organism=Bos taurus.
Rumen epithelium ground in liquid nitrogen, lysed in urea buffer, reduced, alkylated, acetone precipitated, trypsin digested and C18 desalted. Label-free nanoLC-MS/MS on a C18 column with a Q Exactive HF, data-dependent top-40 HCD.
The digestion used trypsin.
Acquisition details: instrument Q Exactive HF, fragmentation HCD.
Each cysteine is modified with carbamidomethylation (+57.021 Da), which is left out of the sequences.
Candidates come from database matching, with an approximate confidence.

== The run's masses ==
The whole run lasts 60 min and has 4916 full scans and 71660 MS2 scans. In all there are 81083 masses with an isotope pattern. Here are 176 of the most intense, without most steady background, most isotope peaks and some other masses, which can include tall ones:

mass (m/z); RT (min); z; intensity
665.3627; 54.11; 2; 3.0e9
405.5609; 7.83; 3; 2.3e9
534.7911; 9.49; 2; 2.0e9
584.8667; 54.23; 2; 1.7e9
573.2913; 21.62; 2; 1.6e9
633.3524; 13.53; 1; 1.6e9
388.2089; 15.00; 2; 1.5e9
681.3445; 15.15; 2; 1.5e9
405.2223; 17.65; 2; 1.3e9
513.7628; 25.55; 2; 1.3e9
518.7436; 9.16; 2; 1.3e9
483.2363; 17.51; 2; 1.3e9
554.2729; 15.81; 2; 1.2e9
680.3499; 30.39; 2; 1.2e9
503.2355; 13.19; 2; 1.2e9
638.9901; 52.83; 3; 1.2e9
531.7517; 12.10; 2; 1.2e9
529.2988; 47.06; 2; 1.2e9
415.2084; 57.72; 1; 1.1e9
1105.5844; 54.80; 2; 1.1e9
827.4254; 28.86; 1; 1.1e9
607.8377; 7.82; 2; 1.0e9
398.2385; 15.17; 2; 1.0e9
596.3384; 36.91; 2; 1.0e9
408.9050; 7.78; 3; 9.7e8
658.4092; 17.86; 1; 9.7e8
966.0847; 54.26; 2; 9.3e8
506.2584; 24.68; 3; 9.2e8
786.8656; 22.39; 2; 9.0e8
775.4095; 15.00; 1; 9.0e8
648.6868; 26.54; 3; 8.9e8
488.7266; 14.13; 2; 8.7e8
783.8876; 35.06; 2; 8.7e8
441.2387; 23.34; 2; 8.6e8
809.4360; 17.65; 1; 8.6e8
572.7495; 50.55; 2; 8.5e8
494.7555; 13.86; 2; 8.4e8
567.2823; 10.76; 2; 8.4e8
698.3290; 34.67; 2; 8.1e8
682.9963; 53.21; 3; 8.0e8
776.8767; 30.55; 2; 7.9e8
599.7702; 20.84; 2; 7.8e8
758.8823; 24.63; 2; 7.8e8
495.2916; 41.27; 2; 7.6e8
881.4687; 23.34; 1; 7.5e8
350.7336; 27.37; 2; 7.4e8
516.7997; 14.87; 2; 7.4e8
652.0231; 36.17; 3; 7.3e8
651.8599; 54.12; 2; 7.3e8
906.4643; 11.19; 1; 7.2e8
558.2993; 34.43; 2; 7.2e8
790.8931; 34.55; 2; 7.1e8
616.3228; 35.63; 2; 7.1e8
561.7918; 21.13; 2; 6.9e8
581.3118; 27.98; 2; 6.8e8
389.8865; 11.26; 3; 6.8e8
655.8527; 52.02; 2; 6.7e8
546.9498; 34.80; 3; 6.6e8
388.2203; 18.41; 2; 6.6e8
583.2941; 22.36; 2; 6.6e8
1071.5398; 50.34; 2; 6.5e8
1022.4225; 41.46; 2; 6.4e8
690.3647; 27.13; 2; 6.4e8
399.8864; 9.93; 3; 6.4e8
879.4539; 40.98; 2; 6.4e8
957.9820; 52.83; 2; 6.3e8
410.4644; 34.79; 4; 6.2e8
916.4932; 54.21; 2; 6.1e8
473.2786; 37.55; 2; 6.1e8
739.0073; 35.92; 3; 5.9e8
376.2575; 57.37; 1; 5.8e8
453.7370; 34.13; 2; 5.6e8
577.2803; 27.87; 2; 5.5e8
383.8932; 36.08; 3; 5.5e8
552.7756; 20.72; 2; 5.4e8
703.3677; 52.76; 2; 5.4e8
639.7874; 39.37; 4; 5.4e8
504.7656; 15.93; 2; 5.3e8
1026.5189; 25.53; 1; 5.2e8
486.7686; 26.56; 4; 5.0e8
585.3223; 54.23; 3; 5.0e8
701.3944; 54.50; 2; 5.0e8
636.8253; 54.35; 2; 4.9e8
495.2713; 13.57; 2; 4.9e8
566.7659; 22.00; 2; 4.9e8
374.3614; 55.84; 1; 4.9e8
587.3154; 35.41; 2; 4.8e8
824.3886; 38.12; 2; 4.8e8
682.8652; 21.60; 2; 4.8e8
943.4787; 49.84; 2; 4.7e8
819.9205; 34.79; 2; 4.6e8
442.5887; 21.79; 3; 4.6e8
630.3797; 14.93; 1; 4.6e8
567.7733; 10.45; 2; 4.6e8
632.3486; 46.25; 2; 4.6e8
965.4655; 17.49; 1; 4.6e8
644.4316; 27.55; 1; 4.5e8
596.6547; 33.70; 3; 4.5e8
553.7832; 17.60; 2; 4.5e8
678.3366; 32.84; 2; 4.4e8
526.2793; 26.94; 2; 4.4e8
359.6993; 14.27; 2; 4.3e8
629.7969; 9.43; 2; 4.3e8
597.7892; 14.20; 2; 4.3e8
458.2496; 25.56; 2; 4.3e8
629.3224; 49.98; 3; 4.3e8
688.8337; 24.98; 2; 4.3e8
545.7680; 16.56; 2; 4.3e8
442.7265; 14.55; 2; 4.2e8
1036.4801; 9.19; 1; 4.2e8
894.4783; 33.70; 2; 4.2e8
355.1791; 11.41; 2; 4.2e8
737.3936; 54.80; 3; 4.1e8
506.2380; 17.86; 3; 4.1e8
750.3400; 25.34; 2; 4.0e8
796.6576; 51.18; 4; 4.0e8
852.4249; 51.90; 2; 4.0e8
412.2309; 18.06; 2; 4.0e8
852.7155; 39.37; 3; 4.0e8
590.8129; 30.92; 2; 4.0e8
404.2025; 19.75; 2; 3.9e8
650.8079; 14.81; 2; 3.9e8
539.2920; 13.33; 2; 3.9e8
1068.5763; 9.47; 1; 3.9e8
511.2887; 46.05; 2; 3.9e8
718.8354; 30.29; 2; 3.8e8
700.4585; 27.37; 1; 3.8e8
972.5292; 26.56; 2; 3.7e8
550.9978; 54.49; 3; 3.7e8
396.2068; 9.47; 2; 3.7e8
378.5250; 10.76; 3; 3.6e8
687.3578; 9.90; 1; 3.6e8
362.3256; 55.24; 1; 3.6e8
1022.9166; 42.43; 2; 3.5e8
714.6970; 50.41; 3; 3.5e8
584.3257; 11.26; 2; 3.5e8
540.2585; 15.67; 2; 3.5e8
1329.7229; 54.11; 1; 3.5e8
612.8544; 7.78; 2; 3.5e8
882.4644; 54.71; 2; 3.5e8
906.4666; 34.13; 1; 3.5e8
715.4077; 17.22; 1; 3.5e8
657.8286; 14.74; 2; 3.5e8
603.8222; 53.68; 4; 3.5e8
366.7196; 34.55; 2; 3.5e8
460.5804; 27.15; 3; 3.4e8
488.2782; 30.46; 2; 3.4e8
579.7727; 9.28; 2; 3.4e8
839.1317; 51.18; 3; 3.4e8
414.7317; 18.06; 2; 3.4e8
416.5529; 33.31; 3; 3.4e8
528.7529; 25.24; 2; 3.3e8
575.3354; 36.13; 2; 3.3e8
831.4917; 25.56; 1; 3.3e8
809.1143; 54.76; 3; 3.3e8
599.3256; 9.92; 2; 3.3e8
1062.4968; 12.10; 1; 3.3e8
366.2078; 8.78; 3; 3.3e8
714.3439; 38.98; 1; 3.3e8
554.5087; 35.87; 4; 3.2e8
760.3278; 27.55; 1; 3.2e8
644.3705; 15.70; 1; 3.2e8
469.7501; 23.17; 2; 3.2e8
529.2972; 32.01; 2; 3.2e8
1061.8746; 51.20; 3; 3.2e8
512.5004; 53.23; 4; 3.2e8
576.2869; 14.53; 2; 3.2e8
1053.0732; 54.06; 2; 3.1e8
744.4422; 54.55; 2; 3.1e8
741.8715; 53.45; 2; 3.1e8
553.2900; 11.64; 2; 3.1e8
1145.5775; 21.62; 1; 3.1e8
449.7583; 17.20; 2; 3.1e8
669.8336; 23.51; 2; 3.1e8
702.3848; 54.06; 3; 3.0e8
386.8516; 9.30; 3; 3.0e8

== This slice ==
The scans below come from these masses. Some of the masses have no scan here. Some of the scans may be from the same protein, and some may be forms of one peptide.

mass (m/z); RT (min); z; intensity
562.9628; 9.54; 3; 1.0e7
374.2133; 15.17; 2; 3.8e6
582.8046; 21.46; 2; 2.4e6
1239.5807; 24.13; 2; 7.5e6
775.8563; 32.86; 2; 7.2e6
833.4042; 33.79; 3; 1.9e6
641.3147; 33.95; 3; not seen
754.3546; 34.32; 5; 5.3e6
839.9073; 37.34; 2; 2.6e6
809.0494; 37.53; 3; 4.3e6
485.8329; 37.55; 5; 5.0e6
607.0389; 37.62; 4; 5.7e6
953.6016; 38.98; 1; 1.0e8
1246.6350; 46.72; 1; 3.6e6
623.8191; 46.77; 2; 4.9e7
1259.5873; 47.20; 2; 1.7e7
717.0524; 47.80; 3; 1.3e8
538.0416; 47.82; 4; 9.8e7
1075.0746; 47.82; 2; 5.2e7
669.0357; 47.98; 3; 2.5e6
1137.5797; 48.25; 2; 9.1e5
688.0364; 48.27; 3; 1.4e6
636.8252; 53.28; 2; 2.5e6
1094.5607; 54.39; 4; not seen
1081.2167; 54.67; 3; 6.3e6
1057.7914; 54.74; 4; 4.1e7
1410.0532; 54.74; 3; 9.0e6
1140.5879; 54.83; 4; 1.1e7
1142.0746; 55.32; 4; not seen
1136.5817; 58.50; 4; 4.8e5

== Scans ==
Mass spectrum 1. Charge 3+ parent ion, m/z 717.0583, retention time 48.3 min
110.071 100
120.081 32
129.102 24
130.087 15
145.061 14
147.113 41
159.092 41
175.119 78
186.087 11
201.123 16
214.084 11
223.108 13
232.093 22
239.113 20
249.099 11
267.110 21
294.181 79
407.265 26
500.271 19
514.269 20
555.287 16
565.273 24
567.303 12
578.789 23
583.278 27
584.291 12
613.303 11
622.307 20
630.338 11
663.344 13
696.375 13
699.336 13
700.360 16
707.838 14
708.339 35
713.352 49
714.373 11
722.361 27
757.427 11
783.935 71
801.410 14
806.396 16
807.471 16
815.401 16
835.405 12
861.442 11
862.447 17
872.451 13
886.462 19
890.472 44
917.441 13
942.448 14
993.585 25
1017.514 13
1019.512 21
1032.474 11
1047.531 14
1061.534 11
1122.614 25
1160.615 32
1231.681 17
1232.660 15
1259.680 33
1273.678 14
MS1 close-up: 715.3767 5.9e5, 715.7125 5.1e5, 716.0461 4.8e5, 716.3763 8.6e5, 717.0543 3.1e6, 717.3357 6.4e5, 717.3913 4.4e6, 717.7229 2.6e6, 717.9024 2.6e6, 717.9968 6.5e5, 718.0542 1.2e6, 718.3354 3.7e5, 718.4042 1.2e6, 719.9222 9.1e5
ID: SGSLTHPPLHESVTWIIFK 0.99
Assignments: 110.071 immonium H; 120.081 immonium F; 129.102 y1-18; 130.087 y1-17; 145.061 b2; 147.113 y1; 159.092 immonium W; 201.123 internal SL; 214.084 b3-18; 232.093 b3; 239.113 internal TH; 249.099 internal HE-18; 267.110 internal HE; 294.181 y2; 407.265 y3; 514.269 b10^2+; 555.287 a6; 565.273 b6-18; 578.789 b11^2+; 583.278 b6; 613.303 b12-18^2+; 622.307 b12^2+; 630.338 y10^2+; 663.344 internal PLHESV; 713.352 b14-18^2+; 722.361 b14^2+; 783.935 y13^2+; 806.396 b15-18^2+; 807.471 y6; 815.401 b15^2+; 872.451 b9-18; 890.472 b9; 993.585 y8; 1122.614 y9; 1259.680 y10

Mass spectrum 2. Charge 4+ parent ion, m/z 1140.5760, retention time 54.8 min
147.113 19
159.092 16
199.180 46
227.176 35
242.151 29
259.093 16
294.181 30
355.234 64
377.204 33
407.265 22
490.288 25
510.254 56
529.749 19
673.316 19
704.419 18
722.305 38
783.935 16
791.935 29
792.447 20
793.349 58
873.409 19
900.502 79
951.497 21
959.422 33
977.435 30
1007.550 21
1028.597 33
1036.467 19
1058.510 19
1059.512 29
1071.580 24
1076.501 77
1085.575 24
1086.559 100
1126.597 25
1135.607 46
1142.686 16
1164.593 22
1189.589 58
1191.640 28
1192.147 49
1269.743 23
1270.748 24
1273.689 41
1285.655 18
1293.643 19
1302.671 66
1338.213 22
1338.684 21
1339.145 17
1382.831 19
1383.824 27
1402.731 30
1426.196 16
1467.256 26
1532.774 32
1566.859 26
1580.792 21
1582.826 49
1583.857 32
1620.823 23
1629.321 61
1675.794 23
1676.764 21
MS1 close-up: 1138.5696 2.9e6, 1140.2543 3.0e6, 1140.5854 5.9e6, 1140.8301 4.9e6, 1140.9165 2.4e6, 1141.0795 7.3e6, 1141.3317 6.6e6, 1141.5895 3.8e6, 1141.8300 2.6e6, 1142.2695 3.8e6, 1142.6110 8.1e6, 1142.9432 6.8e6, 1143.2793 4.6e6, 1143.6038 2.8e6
ID: APFTNFDPSVLLPP(ox)SLDYWAYSGSLTHPPLHESVTWIIFK 0.10; or APFTNFDPSVLLPPSLDYWAYSGSLTHP(ox)PLHESVTWIIFK 0.10; or APFTNFDPSVLLPPSLDYWAYSGSLTHPP(ox)LHESVTWIIFK 0.10; or something else 0.70
Assignments (first sequence): 147.113 y1; 159.092 immonium W; 294.181 y2; 407.265 y3; 783.935 y13^2+; 793.349 b7; 959.422 b9-18; 977.435 b9; 1076.501 b10; 1086.559 y28^3+; 1189.589 b11; 1285.655 b12-17; 1302.671 b12; 1566.859 y13; 1580.792 y27^2+; 1620.823 y28-17^2+; 1629.321 y28^2+

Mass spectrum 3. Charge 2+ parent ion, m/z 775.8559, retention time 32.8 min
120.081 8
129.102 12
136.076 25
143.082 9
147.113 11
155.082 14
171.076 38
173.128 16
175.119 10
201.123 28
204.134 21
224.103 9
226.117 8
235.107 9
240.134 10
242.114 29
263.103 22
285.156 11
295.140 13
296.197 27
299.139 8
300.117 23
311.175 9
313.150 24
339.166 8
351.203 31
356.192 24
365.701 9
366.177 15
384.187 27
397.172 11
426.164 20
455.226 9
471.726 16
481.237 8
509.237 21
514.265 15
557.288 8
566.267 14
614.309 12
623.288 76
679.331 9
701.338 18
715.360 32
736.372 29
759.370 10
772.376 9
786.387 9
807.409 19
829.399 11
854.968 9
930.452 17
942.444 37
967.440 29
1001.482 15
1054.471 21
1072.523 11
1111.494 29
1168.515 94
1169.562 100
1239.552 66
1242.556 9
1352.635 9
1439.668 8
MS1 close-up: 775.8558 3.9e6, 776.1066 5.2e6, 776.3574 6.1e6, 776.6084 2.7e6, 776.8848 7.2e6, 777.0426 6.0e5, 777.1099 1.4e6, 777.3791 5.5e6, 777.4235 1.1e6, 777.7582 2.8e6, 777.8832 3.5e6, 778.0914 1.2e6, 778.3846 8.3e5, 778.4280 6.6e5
ID: unidentified

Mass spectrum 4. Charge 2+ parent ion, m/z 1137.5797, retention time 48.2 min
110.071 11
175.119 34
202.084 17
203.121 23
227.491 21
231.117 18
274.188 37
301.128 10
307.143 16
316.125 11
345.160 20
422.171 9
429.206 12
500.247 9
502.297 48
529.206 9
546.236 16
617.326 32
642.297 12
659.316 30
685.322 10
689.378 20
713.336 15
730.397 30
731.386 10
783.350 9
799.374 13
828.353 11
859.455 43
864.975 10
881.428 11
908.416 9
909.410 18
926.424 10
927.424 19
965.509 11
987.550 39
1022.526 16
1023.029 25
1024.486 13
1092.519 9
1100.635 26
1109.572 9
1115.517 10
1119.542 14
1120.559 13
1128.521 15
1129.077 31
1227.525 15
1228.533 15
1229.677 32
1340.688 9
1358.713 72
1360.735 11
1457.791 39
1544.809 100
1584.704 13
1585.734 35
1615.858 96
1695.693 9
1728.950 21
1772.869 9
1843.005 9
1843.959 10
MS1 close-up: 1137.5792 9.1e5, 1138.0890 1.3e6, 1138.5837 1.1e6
ID: MVNSNLASVEELKEIDVEVR 0.99
Assignments: 175.119 y1; 202.084 internal NS; 203.121 a2; 231.117 b2; 274.188 y2; 316.125 internal NSN; 345.160 b3; 502.297 y4; 529.206 b5-17; 546.236 b5; 617.326 y5; 642.297 b6-17; 659.316 b6; 713.336 b7-17; 799.374 b8-18; 859.455 y7; 864.975 y15^2+; 965.509 y17^2+; 987.550 y8; 1022.526 y18^2+; 1023.029 y18^2+ isotope; 1100.635 y9; 1129.077 precursor-17^2+; 1229.677 y10; 1358.713 y11; 1457.791 y12; 1544.809 y13; 1615.858 y14; 1728.950 y15; 1772.869 b16; 1843.005 y16

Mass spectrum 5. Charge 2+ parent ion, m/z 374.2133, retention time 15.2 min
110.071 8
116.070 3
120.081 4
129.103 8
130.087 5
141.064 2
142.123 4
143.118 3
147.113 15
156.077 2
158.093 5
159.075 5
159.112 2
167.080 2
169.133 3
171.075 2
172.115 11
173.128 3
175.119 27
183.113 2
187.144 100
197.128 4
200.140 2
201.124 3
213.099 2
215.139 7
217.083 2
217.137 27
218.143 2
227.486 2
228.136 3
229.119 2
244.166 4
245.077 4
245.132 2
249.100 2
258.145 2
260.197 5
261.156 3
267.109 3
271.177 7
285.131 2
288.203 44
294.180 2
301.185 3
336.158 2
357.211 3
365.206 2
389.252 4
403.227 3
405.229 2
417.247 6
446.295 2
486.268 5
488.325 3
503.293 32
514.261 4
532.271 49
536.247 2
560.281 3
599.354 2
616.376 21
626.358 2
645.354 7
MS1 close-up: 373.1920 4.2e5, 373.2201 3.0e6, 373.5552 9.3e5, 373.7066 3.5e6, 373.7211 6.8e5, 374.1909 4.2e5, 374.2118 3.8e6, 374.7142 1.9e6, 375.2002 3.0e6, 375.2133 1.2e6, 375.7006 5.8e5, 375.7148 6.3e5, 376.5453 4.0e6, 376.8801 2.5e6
ID: MLSVAAR 0.55; or MLAAVSR 0.05; or something else 0.40
Assignments (first sequence): 158.093 y1-17; 175.119 y1; 217.137 a2; 218.143 a2 isotope; 245.132 b2; 258.145 internal SVA; 365.206 precursor-18^2+; 486.268 y5-17; 503.293 y5; 599.354 y6-17; 616.376 y6

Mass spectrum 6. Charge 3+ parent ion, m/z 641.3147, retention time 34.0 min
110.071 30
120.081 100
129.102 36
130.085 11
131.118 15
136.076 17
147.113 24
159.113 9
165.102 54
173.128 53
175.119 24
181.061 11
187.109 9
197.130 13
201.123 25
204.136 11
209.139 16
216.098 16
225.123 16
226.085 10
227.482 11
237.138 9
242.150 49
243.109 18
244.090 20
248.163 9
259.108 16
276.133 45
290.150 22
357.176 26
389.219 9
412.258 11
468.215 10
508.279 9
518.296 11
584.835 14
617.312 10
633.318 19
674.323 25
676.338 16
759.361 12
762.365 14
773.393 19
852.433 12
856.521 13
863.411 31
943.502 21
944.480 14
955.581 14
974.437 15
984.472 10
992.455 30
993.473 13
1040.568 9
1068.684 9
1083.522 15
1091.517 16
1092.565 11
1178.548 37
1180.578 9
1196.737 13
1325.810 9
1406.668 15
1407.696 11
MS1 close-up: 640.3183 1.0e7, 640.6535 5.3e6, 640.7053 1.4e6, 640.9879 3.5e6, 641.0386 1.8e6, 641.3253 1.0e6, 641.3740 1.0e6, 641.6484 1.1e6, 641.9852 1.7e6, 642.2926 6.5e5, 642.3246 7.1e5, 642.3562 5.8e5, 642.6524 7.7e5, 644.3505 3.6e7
ID: no confident match

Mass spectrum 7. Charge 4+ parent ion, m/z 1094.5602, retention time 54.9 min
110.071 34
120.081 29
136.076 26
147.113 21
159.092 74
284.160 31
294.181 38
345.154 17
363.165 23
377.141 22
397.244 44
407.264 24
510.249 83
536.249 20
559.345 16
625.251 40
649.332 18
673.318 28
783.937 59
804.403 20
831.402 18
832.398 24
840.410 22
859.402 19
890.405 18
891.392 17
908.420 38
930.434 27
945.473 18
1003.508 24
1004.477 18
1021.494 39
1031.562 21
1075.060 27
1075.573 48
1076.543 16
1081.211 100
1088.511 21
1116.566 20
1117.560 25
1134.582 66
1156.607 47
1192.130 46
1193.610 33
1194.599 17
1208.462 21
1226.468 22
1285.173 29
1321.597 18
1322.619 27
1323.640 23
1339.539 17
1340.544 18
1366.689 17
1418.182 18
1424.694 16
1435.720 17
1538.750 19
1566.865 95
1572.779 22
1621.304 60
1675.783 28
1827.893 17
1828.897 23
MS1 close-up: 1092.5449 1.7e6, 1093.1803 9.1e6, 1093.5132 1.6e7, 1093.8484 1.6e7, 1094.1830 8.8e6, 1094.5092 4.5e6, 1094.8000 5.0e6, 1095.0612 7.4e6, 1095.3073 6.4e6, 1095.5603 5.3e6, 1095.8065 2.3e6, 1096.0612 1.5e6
Compared with scan 1, this peptide measures about 2226.06 Da heavier. Shared peaks include that scan's y1, y2, y3 and y13^2+.
ID: FTNFDPSVLLPPSLDYWAYSGSLTHPPLHESVTWIIFK 0.90
Assignments: 110.071 immonium H; 120.081 immonium F; 136.076 immonium Y; 147.113 y1; 159.092 immonium W; 284.160 internal PSV; 294.181 y2; 345.154 b3-18; 363.165 b3; 377.141 internal NFD; 397.244 internal PSVL; 407.264 y3; 625.251 b5; 673.318 internal PPSLDY; 783.937 y13^2+; 890.405 b8-18; 891.392 b8-17; 908.420 b8; 1003.508 b9-18; 1004.477 b9-17; 1021.494 b9; 1031.562 y18^2+; 1075.060 y19^2+; 1081.211 y28^3+; 1116.566 b10-18; 1117.560 b10-17; 1134.582 b10; 1156.607 y20^2+; 1192.130 y21^2+; 1285.173 y22^2+; 1323.640 b35^3+; 1366.689 y23^2+; 1566.865 y13; 1572.779 y27^2+; 1621.304 y28^2+

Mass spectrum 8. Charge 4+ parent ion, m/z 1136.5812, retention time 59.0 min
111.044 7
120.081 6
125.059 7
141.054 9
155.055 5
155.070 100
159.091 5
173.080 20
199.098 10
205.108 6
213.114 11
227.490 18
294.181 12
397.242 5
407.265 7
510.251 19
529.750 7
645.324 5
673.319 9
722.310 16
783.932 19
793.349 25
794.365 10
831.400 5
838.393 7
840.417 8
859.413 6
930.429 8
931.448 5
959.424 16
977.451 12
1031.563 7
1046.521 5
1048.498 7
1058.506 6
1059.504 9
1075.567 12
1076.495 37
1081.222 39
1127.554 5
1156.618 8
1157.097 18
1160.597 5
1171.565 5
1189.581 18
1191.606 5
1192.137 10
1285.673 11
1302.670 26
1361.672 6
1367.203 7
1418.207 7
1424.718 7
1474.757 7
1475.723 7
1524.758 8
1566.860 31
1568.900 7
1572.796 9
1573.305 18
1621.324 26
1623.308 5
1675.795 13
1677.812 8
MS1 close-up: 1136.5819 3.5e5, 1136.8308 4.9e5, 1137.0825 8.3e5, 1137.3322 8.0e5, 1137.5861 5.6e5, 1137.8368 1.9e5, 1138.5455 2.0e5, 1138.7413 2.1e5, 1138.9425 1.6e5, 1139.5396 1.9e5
Relative to scan 7, the neutral mass is about 168.08 Da heavier. Shared peaks include scan 7's y13, y13^2+, y18^2+, y20^2+, y21^2+, y27^2+, y28^2+ and y28^3+. Moved by the same mass: that scan's b5 to 793.349 (b7 here), b8 to 1076.495 (b10 here), b9 to 1189.581 (b11 here), b10 to 1302.670 (b12 here).
ID: APFTNFDPSVLLPPSLDYWAYSGSLTHPPLHESVTWIIFK 0.90
Assignments: 120.081 immonium F; 159.091 immonium W; 294.181 y2; 397.242 internal PSVL; 407.265 y3; 673.319 internal PPSLDY; 722.310 internal PFTNFD; 783.932 y13^2+; 793.349 b7; 959.424 b9-18; 977.451 b9; 1031.563 y18^2+; 1058.506 b10-18; 1076.495 b10; 1081.222 y28^3+; 1156.618 y20^2+; 1171.565 b11-18; 1189.581 b11; 1192.137 y21^2+; 1302.670 b12; 1566.860 y13; 1572.796 y27^2+; 1573.305 y27^2+ isotope; 1621.324 y28^2+

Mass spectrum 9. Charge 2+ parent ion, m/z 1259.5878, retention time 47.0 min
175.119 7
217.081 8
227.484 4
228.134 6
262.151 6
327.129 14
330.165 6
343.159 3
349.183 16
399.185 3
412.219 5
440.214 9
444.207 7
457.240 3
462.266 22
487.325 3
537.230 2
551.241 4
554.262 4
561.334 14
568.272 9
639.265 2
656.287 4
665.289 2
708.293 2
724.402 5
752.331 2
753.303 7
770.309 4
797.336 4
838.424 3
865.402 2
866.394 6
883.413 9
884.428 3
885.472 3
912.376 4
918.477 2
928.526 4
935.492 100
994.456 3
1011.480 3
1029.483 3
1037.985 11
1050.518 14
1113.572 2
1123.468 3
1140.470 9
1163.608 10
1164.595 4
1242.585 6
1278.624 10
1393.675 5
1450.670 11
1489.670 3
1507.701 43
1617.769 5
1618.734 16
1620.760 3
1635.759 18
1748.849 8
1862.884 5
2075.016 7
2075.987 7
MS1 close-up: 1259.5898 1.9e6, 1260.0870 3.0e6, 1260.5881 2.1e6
ID: TDLNPDNLQGGDDLDPNYVLSSR 0.99
Assignments: 175.119 y1; 217.081 b2; 228.134 internal LN; 262.151 y2; 327.129 internal NPD; 330.165 b3; 343.159 internal DLN; 349.183 y3; 440.214 internal DLNP; 444.207 b4; 462.266 y4; 561.334 y5; 568.272 internal PDNLQ; 639.265 b6-17; 656.287 b6; 724.402 y6; 753.303 b7-17; 865.402 b8-18; 866.394 b8-17; 883.413 b8; 935.492 y8; 1011.480 b9; 1037.985 y19^2+; 1050.518 y9; 1163.608 y10; 1278.624 y11; 1450.670 y13; 1507.701 y14; 1618.734 y15-17; 1635.759 y15; 1748.849 y16; 1862.884 y17

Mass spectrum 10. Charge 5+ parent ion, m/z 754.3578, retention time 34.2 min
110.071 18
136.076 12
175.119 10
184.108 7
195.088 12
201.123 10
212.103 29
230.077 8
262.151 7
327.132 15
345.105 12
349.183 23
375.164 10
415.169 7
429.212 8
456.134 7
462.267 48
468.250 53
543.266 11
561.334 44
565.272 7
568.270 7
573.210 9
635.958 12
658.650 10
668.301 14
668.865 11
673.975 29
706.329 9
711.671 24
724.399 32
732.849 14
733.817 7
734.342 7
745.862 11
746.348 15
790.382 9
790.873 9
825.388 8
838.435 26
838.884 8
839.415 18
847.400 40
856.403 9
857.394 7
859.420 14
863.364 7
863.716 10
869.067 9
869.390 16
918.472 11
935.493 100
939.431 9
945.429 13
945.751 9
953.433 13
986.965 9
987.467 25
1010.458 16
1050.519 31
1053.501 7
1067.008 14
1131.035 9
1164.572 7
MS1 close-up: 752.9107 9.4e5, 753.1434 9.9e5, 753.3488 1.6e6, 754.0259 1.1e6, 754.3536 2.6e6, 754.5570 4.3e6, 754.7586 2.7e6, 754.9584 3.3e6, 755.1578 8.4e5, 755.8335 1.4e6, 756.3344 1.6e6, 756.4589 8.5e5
Against scan 9, this peptide measures about 1249.59 Da heavier. Recurring here: scan 9's y1, y2, y3, y4, y5, y6, y8 and y9.
ID: HGGYKPTDEHKTDLNPDNLQGGDDLDPNYVLSSR 0.99
Assignments: 110.071 immonium H; 136.076 immonium Y; 175.119 y1; 184.108 internal NP-28; 195.088 b2; 201.123 internal LS; 212.103 internal NP; 230.077 internal DN; 262.151 y2; 327.132 internal NPD; 345.105 internal GGDD; 349.183 y3; 375.164 internal PNY; 415.169 b4; 462.267 y4; 468.250 y8^2+; 543.266 b5; 561.334 y5; 565.272 b15^3+; 568.270 internal PDNLQ; 635.958 b17^3+; 673.975 b18^3+; 711.671 b19^3+; 724.399 y6; 790.382 b14^2+; 838.435 y7; 838.884 b15-17^2+; 847.400 b15^2+; 856.403 b8; 869.067 b24^3+; 918.472 y8-17; 935.493 y8; 953.433 b17^2+; 1010.458 b18^2+; 1050.519 y9; 1067.008 b19^2+; 1131.035 b20^2+

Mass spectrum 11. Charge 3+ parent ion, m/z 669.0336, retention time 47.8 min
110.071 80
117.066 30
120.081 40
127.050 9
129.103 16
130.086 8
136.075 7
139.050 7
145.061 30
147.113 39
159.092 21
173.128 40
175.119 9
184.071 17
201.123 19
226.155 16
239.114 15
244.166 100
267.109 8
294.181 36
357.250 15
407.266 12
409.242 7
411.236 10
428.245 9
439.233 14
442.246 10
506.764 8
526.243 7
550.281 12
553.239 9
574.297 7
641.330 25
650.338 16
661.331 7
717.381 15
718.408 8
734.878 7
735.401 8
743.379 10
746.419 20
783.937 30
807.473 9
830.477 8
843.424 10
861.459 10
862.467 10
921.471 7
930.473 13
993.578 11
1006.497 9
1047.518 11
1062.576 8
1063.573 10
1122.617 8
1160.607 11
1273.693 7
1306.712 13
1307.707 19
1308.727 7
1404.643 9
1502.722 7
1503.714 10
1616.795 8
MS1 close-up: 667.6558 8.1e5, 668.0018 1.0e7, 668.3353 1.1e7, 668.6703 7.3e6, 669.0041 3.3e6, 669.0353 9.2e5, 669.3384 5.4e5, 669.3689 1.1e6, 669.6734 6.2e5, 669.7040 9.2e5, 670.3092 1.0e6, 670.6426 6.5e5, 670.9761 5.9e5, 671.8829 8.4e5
Compared with scan 1, the neutral mass is about 144.07 Da lighter. Recurring here: that scan's y1, y2, y3, y6, y8, y9 and y13^2+. Shifted by that mass, divided by the ion's charge: scan 1's b11^2+ to 506.764 (b9^2+ here), b12^2+ to 550.281 (b10^2+ here), b14^2+ to 650.338 (b12^2+ here), b15^2+ to 743.379 (b13^2+ here).
ID: SLTHPPLHESVTWIIFK 0.99
Assignments: 110.071 immonium H; 120.081 immonium F; 129.103 y1-18; 130.086 y1-17; 147.113 y1; 159.092 immonium W; 173.128 a2; 201.123 b2; 239.114 internal TH; 267.109 internal HE; 294.181 y2; 407.266 y3; 411.236 a4; 439.233 b4; 442.246 b8^2+; 506.764 b9^2+; 550.281 b10^2+; 574.297 internal PPLHE; 641.330 b12-18^2+; 650.338 b12^2+; 661.331 internal PPLHES; 743.379 b13^2+; 746.419 b7; 783.937 y13^2+; 807.473 y6; 993.578 y8; 1122.617 y9

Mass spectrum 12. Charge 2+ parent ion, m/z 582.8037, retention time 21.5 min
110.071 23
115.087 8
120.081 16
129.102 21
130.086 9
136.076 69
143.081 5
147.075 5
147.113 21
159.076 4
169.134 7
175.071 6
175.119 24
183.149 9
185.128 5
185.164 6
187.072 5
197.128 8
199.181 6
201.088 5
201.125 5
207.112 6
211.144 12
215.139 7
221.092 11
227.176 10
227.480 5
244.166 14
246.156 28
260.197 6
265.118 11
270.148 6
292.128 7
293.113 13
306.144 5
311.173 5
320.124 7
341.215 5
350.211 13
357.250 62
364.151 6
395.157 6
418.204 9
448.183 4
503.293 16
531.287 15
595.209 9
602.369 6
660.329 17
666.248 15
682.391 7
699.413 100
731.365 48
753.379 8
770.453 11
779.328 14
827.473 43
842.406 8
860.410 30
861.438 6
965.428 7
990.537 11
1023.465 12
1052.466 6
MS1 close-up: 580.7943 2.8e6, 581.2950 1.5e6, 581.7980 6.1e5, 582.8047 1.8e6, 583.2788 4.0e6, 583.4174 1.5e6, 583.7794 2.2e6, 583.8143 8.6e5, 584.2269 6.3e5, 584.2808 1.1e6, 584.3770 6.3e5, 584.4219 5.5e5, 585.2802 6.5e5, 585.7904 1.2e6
ID: SSYGAPVGTGIR 0.99
Assignments: 136.076 immonium Y; 147.075 a2; 175.071 b2; 175.119 y1; 292.128 internal YGA; 320.124 b3-18; 350.211 y7^2+; 395.157 b4; 448.183 b5-18; 503.293 y5; 682.391 y7-17; 699.413 y7; 770.453 y8; 827.473 y9; 990.537 y10

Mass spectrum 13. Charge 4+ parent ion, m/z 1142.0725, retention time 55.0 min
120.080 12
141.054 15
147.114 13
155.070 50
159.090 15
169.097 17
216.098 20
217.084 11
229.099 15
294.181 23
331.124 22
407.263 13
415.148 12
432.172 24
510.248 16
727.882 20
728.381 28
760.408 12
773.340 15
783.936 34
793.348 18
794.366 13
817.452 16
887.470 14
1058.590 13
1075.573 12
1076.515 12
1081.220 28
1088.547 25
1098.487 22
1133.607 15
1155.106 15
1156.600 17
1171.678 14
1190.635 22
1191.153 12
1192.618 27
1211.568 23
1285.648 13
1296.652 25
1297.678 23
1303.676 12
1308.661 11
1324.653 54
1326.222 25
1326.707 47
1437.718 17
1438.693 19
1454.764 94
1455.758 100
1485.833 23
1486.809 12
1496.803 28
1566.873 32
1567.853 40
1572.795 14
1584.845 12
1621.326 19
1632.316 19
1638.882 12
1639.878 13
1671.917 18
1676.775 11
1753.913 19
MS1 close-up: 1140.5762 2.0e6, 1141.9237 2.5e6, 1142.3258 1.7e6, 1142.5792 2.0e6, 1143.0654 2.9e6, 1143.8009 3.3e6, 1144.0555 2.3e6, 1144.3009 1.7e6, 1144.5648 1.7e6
ID: APFTNFDPSVLLPPSLDYWAYSGSLTHPPLHESVTWIIFK plus a sodium ion in place of a proton (+21.982 Da), site not determined 0.40; or something else 0.60
Assignments: 120.080 immonium F; 147.114 y1; 159.090 immonium W; 169.097 b2; 294.181 y2; 407.263 y3; 783.936 y13^2+; 1081.220 y28^3+; 1098.487 b10; 1156.600 y20^2+; 1211.568 b11; 1296.652 y34^3+; 1324.653 b12; 1566.873 y13; 1572.795 y27^2+; 1621.326 y28^2+

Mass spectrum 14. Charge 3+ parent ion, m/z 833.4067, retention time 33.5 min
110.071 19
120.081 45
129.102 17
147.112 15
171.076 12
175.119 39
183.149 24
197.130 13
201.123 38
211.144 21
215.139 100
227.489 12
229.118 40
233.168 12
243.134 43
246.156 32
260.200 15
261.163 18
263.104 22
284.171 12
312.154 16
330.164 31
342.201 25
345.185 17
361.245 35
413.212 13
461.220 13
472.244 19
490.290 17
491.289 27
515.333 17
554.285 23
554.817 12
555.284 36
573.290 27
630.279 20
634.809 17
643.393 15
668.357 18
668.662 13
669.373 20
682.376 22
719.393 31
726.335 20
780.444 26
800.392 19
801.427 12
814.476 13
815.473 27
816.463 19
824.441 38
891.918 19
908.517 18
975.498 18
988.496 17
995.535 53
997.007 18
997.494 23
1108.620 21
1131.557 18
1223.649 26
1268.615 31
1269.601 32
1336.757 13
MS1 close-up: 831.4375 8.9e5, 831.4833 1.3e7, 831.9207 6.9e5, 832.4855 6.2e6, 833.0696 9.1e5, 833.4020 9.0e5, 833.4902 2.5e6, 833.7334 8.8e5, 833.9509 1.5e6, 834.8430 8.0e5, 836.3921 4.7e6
ID: ELFDPIIEDRHGGYKPTDEHK isolated at M+2 0.65; or something else 0.35
Assignments: 110.071 immonium H; 120.081 immonium F; 129.102 y1-18; 147.112 y1; 215.139 a2; 243.134 b2; 284.171 y2; 413.212 y3; 634.809 y11^2+; 726.335 y6; 1131.557 y10; 1268.615 y11

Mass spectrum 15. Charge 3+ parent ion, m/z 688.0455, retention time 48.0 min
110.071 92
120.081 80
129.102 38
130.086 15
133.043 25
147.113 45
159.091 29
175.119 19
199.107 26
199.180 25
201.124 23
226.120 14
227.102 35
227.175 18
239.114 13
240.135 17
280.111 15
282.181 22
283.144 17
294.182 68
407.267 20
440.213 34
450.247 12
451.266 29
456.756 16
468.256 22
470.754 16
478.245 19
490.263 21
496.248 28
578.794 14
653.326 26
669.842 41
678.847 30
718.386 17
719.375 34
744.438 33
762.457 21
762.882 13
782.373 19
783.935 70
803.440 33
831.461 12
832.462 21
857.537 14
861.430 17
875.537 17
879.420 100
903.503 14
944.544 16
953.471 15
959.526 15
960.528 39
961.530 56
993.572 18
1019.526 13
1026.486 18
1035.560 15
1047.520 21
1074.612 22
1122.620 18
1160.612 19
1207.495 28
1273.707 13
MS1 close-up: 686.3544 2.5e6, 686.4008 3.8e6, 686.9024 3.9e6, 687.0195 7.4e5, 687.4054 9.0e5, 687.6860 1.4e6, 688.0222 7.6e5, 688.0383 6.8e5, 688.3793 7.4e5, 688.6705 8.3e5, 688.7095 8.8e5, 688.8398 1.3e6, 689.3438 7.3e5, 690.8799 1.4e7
Compared with scan 11, this peptide measures about 57.04 Da heavier. The peaks in common include that scan's y1, y2, y3, y8, y9 and y13^2+. Moved by the same mass, divided by the ion's charge: scan 11's b7 to 803.440 (b8 here), b8^2+ to 470.754 (b9^2+ here), b10^2+ to 578.794 (b11^2+ here), b12^2+ to 678.847 (b13^2+ here).
ID: GSLTHPPLHESVTWIIFK 0.99
Assignments: 110.071 immonium H; 120.081 immonium F; 129.102 y1-18; 130.086 y1-17; 147.113 y1; 159.091 immonium W; 240.135 b3-18; 294.182 y2; 407.267 y3; 468.256 a5; 470.754 b9^2+; 478.245 b5-18; 496.248 b5; 578.794 b11^2+; 669.842 b13-18^2+; 678.847 b13^2+; 762.882 b14-18^2+; 783.935 y13^2+; 803.440 b8; 959.526 y16^2+; 993.572 y8; 1122.620 y9

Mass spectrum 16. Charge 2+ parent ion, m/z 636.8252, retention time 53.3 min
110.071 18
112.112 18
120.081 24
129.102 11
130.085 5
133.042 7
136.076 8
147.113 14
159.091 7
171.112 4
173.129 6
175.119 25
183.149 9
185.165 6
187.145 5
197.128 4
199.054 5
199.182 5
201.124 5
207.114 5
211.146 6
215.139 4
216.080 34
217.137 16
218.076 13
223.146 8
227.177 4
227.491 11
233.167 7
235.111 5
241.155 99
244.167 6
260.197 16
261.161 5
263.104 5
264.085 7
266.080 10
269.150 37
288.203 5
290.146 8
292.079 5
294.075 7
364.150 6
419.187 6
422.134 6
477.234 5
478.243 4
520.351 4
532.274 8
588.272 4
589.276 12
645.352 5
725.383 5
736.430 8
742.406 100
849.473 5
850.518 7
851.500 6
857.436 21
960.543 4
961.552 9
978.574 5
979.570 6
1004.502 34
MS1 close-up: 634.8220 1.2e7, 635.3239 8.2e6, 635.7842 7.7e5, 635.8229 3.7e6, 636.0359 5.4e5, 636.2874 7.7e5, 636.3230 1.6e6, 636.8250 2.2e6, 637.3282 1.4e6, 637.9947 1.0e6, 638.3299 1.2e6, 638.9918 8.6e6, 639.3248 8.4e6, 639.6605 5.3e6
ID: (+26)-ELFDPIIEDR 0.85; or something else 0.15
Assignments: 120.081 immonium F; 175.119 y1; 183.149 internal PI-28; 199.182 internal II-28; 211.146 internal PI; 227.177 internal II; 241.155 a2; 261.161 internal LF; 263.104 internal FD; 269.150 b2; 290.146 y2; 419.187 y3; 532.274 y4; 645.352 y5; 725.383 y6-17; 742.406 y6; 857.436 y7; 1004.502 y8

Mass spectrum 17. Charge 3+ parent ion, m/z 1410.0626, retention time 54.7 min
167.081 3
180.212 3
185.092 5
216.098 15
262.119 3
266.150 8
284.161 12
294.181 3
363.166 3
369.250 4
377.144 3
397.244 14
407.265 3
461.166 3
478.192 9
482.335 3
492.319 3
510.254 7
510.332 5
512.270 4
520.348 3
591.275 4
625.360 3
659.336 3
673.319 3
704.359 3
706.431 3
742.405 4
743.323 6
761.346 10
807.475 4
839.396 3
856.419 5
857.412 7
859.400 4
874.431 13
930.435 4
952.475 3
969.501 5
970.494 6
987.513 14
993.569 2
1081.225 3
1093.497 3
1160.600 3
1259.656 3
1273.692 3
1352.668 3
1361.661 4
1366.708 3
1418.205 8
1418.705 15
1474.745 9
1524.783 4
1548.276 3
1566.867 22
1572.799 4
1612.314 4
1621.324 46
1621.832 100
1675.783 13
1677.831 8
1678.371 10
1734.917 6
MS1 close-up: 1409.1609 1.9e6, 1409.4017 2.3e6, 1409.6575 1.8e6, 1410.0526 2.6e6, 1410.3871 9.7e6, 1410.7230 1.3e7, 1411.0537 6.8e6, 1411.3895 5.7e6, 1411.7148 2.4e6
Compared with scan 7, this peptide measures about 147.05 Da lighter. Shared peaks include that scan's y2, y3, y13, y23^2+, y27^2+ and y28^2+. Shifted by that mass: that scan's b9 to 874.431 (b8 here).
ID: TNFDPSVLLPPSLDYWAYSGSLTHPPLHESVTWIIFK 0.90
Assignments: 167.081 internal PS-18; 185.092 internal PS; 216.098 b2; 262.119 internal NF; 266.150 internal PSV-18; 284.161 internal PSV; 294.181 y2; 363.166 b3; 377.144 internal NFD; 397.244 internal PSVL; 407.265 y3; 461.166 b4-17; 478.192 b4; 510.254 internal PPSLD; 510.332 internal PSVLL; 520.348 y4; 673.319 internal PPSLDY; 706.431 y5; 761.346 b7; 807.475 y6; 856.419 b8-18; 874.431 b8; 969.501 b9-18; 970.494 b9-17; 987.513 b9; 993.569 y8; 1366.708 y23^2+; 1566.867 y13; 1572.799 y27^2+; 1612.314 y28-18^2+; 1621.324 y28^2+; 1621.832 y28^2+ isotope

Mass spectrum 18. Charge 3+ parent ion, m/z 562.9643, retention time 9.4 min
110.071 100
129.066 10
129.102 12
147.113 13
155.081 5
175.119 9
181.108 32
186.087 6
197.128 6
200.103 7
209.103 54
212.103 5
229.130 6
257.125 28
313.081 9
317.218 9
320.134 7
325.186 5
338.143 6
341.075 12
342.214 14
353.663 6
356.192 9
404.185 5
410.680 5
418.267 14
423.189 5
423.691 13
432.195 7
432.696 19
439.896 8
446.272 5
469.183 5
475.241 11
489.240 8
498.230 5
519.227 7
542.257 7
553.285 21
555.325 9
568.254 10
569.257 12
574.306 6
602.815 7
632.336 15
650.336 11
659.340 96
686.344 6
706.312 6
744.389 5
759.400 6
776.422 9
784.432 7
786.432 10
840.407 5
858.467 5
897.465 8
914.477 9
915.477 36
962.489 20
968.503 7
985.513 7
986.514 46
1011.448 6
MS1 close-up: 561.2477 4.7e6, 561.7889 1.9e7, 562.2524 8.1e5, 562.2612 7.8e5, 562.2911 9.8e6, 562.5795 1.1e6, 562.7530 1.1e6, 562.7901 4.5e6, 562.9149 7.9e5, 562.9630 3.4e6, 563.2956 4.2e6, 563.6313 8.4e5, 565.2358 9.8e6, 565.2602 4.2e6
ID: no peptide assigned

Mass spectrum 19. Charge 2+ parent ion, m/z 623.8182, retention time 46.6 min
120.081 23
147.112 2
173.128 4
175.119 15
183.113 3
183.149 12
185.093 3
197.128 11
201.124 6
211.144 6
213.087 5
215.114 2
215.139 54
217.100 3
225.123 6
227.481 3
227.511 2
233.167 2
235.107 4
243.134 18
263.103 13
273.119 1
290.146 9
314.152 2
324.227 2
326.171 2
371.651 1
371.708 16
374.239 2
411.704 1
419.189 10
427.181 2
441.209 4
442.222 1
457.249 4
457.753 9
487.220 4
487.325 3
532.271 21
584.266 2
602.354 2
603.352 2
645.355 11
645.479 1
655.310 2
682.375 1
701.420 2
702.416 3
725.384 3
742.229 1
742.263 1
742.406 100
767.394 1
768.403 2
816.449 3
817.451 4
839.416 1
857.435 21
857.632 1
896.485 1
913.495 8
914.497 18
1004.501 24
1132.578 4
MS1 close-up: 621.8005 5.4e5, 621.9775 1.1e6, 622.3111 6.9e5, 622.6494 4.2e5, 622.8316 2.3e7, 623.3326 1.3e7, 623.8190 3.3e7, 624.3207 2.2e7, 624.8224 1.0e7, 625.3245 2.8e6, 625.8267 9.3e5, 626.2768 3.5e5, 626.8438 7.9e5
Compared with scan 16, the neutral mass is about 26.01 Da lighter. The peaks in common include that scan's y1, y2, y3, y4, y5, y6, y7 and y8. Moved by the same mass: that scan's b2 to 243.134.
ID: ELFDPIIEDR 0.99
Assignments: 120.081 immonium F; 175.119 y1; 183.149 internal PI-28; 185.093 internal DP-28; 211.144 internal PI; 213.087 internal DP; 215.139 a2; 225.123 b2-18; 235.107 internal FD-28; 243.134 b2; 263.103 internal FD; 273.119 y2-17; 290.146 y2; 324.227 internal PII; 326.171 internal DPI; 371.708 y6^2+; 419.189 y3; 487.220 b4-18; 532.271 y4; 584.266 b5-18; 645.355 y5; 725.384 y6-17; 742.406 y6; 839.416 y7-18; 857.435 y7; 1004.501 y8

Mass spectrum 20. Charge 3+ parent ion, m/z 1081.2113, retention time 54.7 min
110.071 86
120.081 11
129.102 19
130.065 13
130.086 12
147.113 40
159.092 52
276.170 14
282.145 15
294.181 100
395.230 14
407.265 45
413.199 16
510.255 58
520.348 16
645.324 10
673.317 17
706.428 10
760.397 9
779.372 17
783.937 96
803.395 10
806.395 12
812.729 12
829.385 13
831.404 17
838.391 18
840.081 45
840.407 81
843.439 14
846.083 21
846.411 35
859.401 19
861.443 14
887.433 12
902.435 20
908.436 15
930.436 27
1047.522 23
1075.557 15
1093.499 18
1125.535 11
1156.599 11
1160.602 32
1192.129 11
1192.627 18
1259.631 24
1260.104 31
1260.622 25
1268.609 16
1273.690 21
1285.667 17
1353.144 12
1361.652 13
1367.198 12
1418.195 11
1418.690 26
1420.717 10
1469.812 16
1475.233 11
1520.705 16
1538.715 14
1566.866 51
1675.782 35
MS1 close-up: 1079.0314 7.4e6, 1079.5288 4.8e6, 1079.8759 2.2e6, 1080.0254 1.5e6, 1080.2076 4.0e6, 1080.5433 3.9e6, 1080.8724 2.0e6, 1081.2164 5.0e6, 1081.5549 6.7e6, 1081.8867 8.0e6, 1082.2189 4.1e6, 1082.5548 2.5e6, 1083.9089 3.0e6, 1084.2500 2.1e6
Relative to scan 17, the neutral mass is about 986.55 Da lighter. Shared peaks include that scan's y2, y3, y4, y5 and y13.
ID: PPSLDYWAYSGSLTHPPLHESVTWIIFK 0.99
Assignments: 110.071 immonium H; 120.081 immonium F; 129.102 y1-18; 130.086 y1-17; 147.113 y1; 159.092 immonium W; 276.170 y2-18; 282.145 b3; 294.181 y2; 395.230 b4; 407.265 y3; 510.255 b5; 520.348 y4; 645.324 a6; 673.317 b6; 706.428 y5; 783.937 y13^2+; 829.385 b15-18^2+; 831.404 a7; 838.391 b15^2+; 859.401 b7; 902.435 a8; 930.436 b8; 1093.499 b9; 1156.599 y20^2+; 1192.129 y21^2+; 1192.627 y21^2+ isotope; 1268.609 b23^2+; 1361.652 b24^2+; 1418.195 b25^2+; 1418.690 b25^2+ isotope; 1469.812 y12; 1520.705 b14-18; 1538.715 b14; 1566.866 y13; 1675.782 b15

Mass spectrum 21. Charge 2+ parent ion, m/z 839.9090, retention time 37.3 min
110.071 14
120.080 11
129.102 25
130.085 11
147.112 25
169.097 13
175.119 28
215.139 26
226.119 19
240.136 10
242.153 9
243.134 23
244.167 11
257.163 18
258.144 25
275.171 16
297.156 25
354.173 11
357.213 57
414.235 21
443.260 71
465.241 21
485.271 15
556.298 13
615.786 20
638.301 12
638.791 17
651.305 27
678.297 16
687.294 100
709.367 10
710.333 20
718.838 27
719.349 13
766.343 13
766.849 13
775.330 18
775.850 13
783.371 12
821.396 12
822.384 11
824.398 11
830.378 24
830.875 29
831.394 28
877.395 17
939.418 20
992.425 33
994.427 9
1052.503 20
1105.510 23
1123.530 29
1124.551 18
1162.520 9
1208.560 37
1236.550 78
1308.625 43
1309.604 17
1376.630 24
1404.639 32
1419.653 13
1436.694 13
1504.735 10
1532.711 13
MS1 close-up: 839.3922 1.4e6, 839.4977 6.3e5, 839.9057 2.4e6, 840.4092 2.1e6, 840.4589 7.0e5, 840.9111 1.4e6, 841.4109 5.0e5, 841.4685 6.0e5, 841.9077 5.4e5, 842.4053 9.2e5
ID: LEQGQAIDDLMPAQK + a sodium ion in place of a proton (+21.982 Da) (site open) 0.90
Assignments: 129.102 y1-18; 130.085 y1-17; 147.112 y1; 169.097 internal PA; 215.139 a2; 243.134 b2; 258.144 y2-17; 275.171 y2; 297.156 internal PAQ; 443.260 y4; 710.333 y13-17^2+; 718.838 y13^2+; 783.371 y14^2+; 824.398 y7; 831.394 precursor-17^2+; 939.418 y8; 992.425 b9; 1052.503 y9; 1105.510 b10; 1123.530 y10; 1208.560 a11; 1236.550 b11; 1308.625 y12; 1404.639 b13; 1419.653 y13-17; 1436.694 y13; 1532.711 b14

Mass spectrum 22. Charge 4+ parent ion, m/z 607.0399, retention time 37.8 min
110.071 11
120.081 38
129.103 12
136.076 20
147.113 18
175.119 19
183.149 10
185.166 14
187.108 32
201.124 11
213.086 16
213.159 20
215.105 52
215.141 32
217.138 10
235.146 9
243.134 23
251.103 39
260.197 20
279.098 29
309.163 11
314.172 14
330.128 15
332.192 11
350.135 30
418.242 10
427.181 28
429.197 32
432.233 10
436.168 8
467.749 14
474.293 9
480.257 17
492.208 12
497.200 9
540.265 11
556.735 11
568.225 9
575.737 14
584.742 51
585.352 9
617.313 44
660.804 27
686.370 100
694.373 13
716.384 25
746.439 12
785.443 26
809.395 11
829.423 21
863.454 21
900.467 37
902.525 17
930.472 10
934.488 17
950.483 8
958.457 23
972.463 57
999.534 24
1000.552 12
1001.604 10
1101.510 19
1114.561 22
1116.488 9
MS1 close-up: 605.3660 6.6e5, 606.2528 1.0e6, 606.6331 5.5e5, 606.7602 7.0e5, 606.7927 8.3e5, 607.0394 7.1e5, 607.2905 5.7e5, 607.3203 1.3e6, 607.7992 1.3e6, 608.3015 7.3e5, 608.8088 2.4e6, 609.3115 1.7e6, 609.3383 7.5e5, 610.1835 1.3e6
ID: LRFPAEDEFPDLSGHNNHMAK 0.90
Assignments: 110.071 immonium H; 120.081 immonium F; 129.103 y1-18; 147.113 y1; 201.124 y2-17; 585.352 b5; 660.804 y12^2+; 829.423 b7; 930.472 a8; 958.457 b8
Another precursor seems to contribute: VDVDVPDVDIK/2 at m/z 607.32, with 215.105 b2; 260.197 y2; 314.172 b3; 429.197 b4; 474.293 y4; 686.370 y6; 785.443 y7; 900.467 y8; 999.534 y9; 1114.561 y10

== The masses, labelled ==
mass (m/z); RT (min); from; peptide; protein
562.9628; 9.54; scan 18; no label; -
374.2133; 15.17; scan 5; MLSVAAR (uncertain); -
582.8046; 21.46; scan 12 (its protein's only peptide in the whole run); SSYGAPVGTGIR; KRT7 (or a close relative) (rests on one peptide)
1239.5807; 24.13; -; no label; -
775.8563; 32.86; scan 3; no label; -
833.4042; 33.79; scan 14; ELFDPIIEDRHGGYKPTDEHK isolated at M+2 (uncertain); CKB, if the peptide is right
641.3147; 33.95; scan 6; no label; -
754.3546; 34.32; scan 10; HGGYKPTDEHKTDLNPDNLQGGDDLDPNYVLSSR; CKB
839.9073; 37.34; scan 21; LEQGQAIDDLMPAQK + a sodium ion in place of a proton (+21.982 Da) (site open); CKB
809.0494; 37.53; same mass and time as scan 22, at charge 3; LRFPAEDEFPDLSGHNNHMAK; CKB
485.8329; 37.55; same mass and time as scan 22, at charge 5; LRFPAEDEFPDLSGHNNHMAK; CKB
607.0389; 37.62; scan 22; LRFPAEDEFPDLSGHNNHMAK; CKB
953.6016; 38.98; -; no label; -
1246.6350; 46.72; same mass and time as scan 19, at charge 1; ELFDPIIEDR; CKB
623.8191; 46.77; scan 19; ELFDPIIEDR; CKB
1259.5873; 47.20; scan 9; TDLNPDNLQGGDDLDPNYVLSSR; CKB
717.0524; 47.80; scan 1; SGSLTHPPLHESVTWIIFK; CA1
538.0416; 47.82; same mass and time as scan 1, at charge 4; SGSLTHPPLHESVTWIIFK; CA1
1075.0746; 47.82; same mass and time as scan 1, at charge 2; SGSLTHPPLHESVTWIIFK; CA1
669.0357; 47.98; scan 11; SLTHPPLHESVTWIIFK; CA1
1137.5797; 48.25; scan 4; MVNSNLASVEELKEIDVEVR; PDHA1
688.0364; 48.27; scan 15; GSLTHPPLHESVTWIIFK; CA1
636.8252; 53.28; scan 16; (+26)-ELFDPIIEDR; CKB
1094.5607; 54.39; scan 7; FTNFDPSVLLPPSLDYWAYSGSLTHPPLHESVTWIIFK; CA1
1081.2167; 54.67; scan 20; PPSLDYWAYSGSLTHPPLHESVTWIIFK; CA1
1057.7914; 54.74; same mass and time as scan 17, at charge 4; TNFDPSVLLPPSLDYWAYSGSLTHPPLHESVTWIIFK; CA1
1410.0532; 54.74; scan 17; TNFDPSVLLPPSLDYWAYSGSLTHPPLHESVTWIIFK; CA1
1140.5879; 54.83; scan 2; APFTNFDPSVLLPP(ox)SLDYWAYSGSLTHPPLHESVTWIIFK (only a guess); CA1, if the peptide is right
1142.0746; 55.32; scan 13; APFTNFDPSVLLPPSLDYWAYSGSLTHPPLHESVTWIIFK + a sodium ion in place of a proton (+21.982 Da) (site open) (only a guess); CA1, if the peptide is right
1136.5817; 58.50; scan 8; APFTNFDPSVLLPPSLDYWAYSGSLTHPPLHESVTWIIFK; CA1

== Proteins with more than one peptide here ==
- Scans 1, 7, 8, 11, 15, 17 and 20: 7 peptides of Carbonic anhydrase 1 (CA1, Q1LZA1). These scans cover residues 175-214 of its 261 residues. Scans 2 and 13 may belong here too.
- Scans 9, 10, 16, 19, 21 and 22: 5 peptides of Creatine kinase B-type (CKB, Q5EA61). These scans cover residues 12-32, 87-130 and 367-381 of its 381 residues. Scan 14 may belong here too.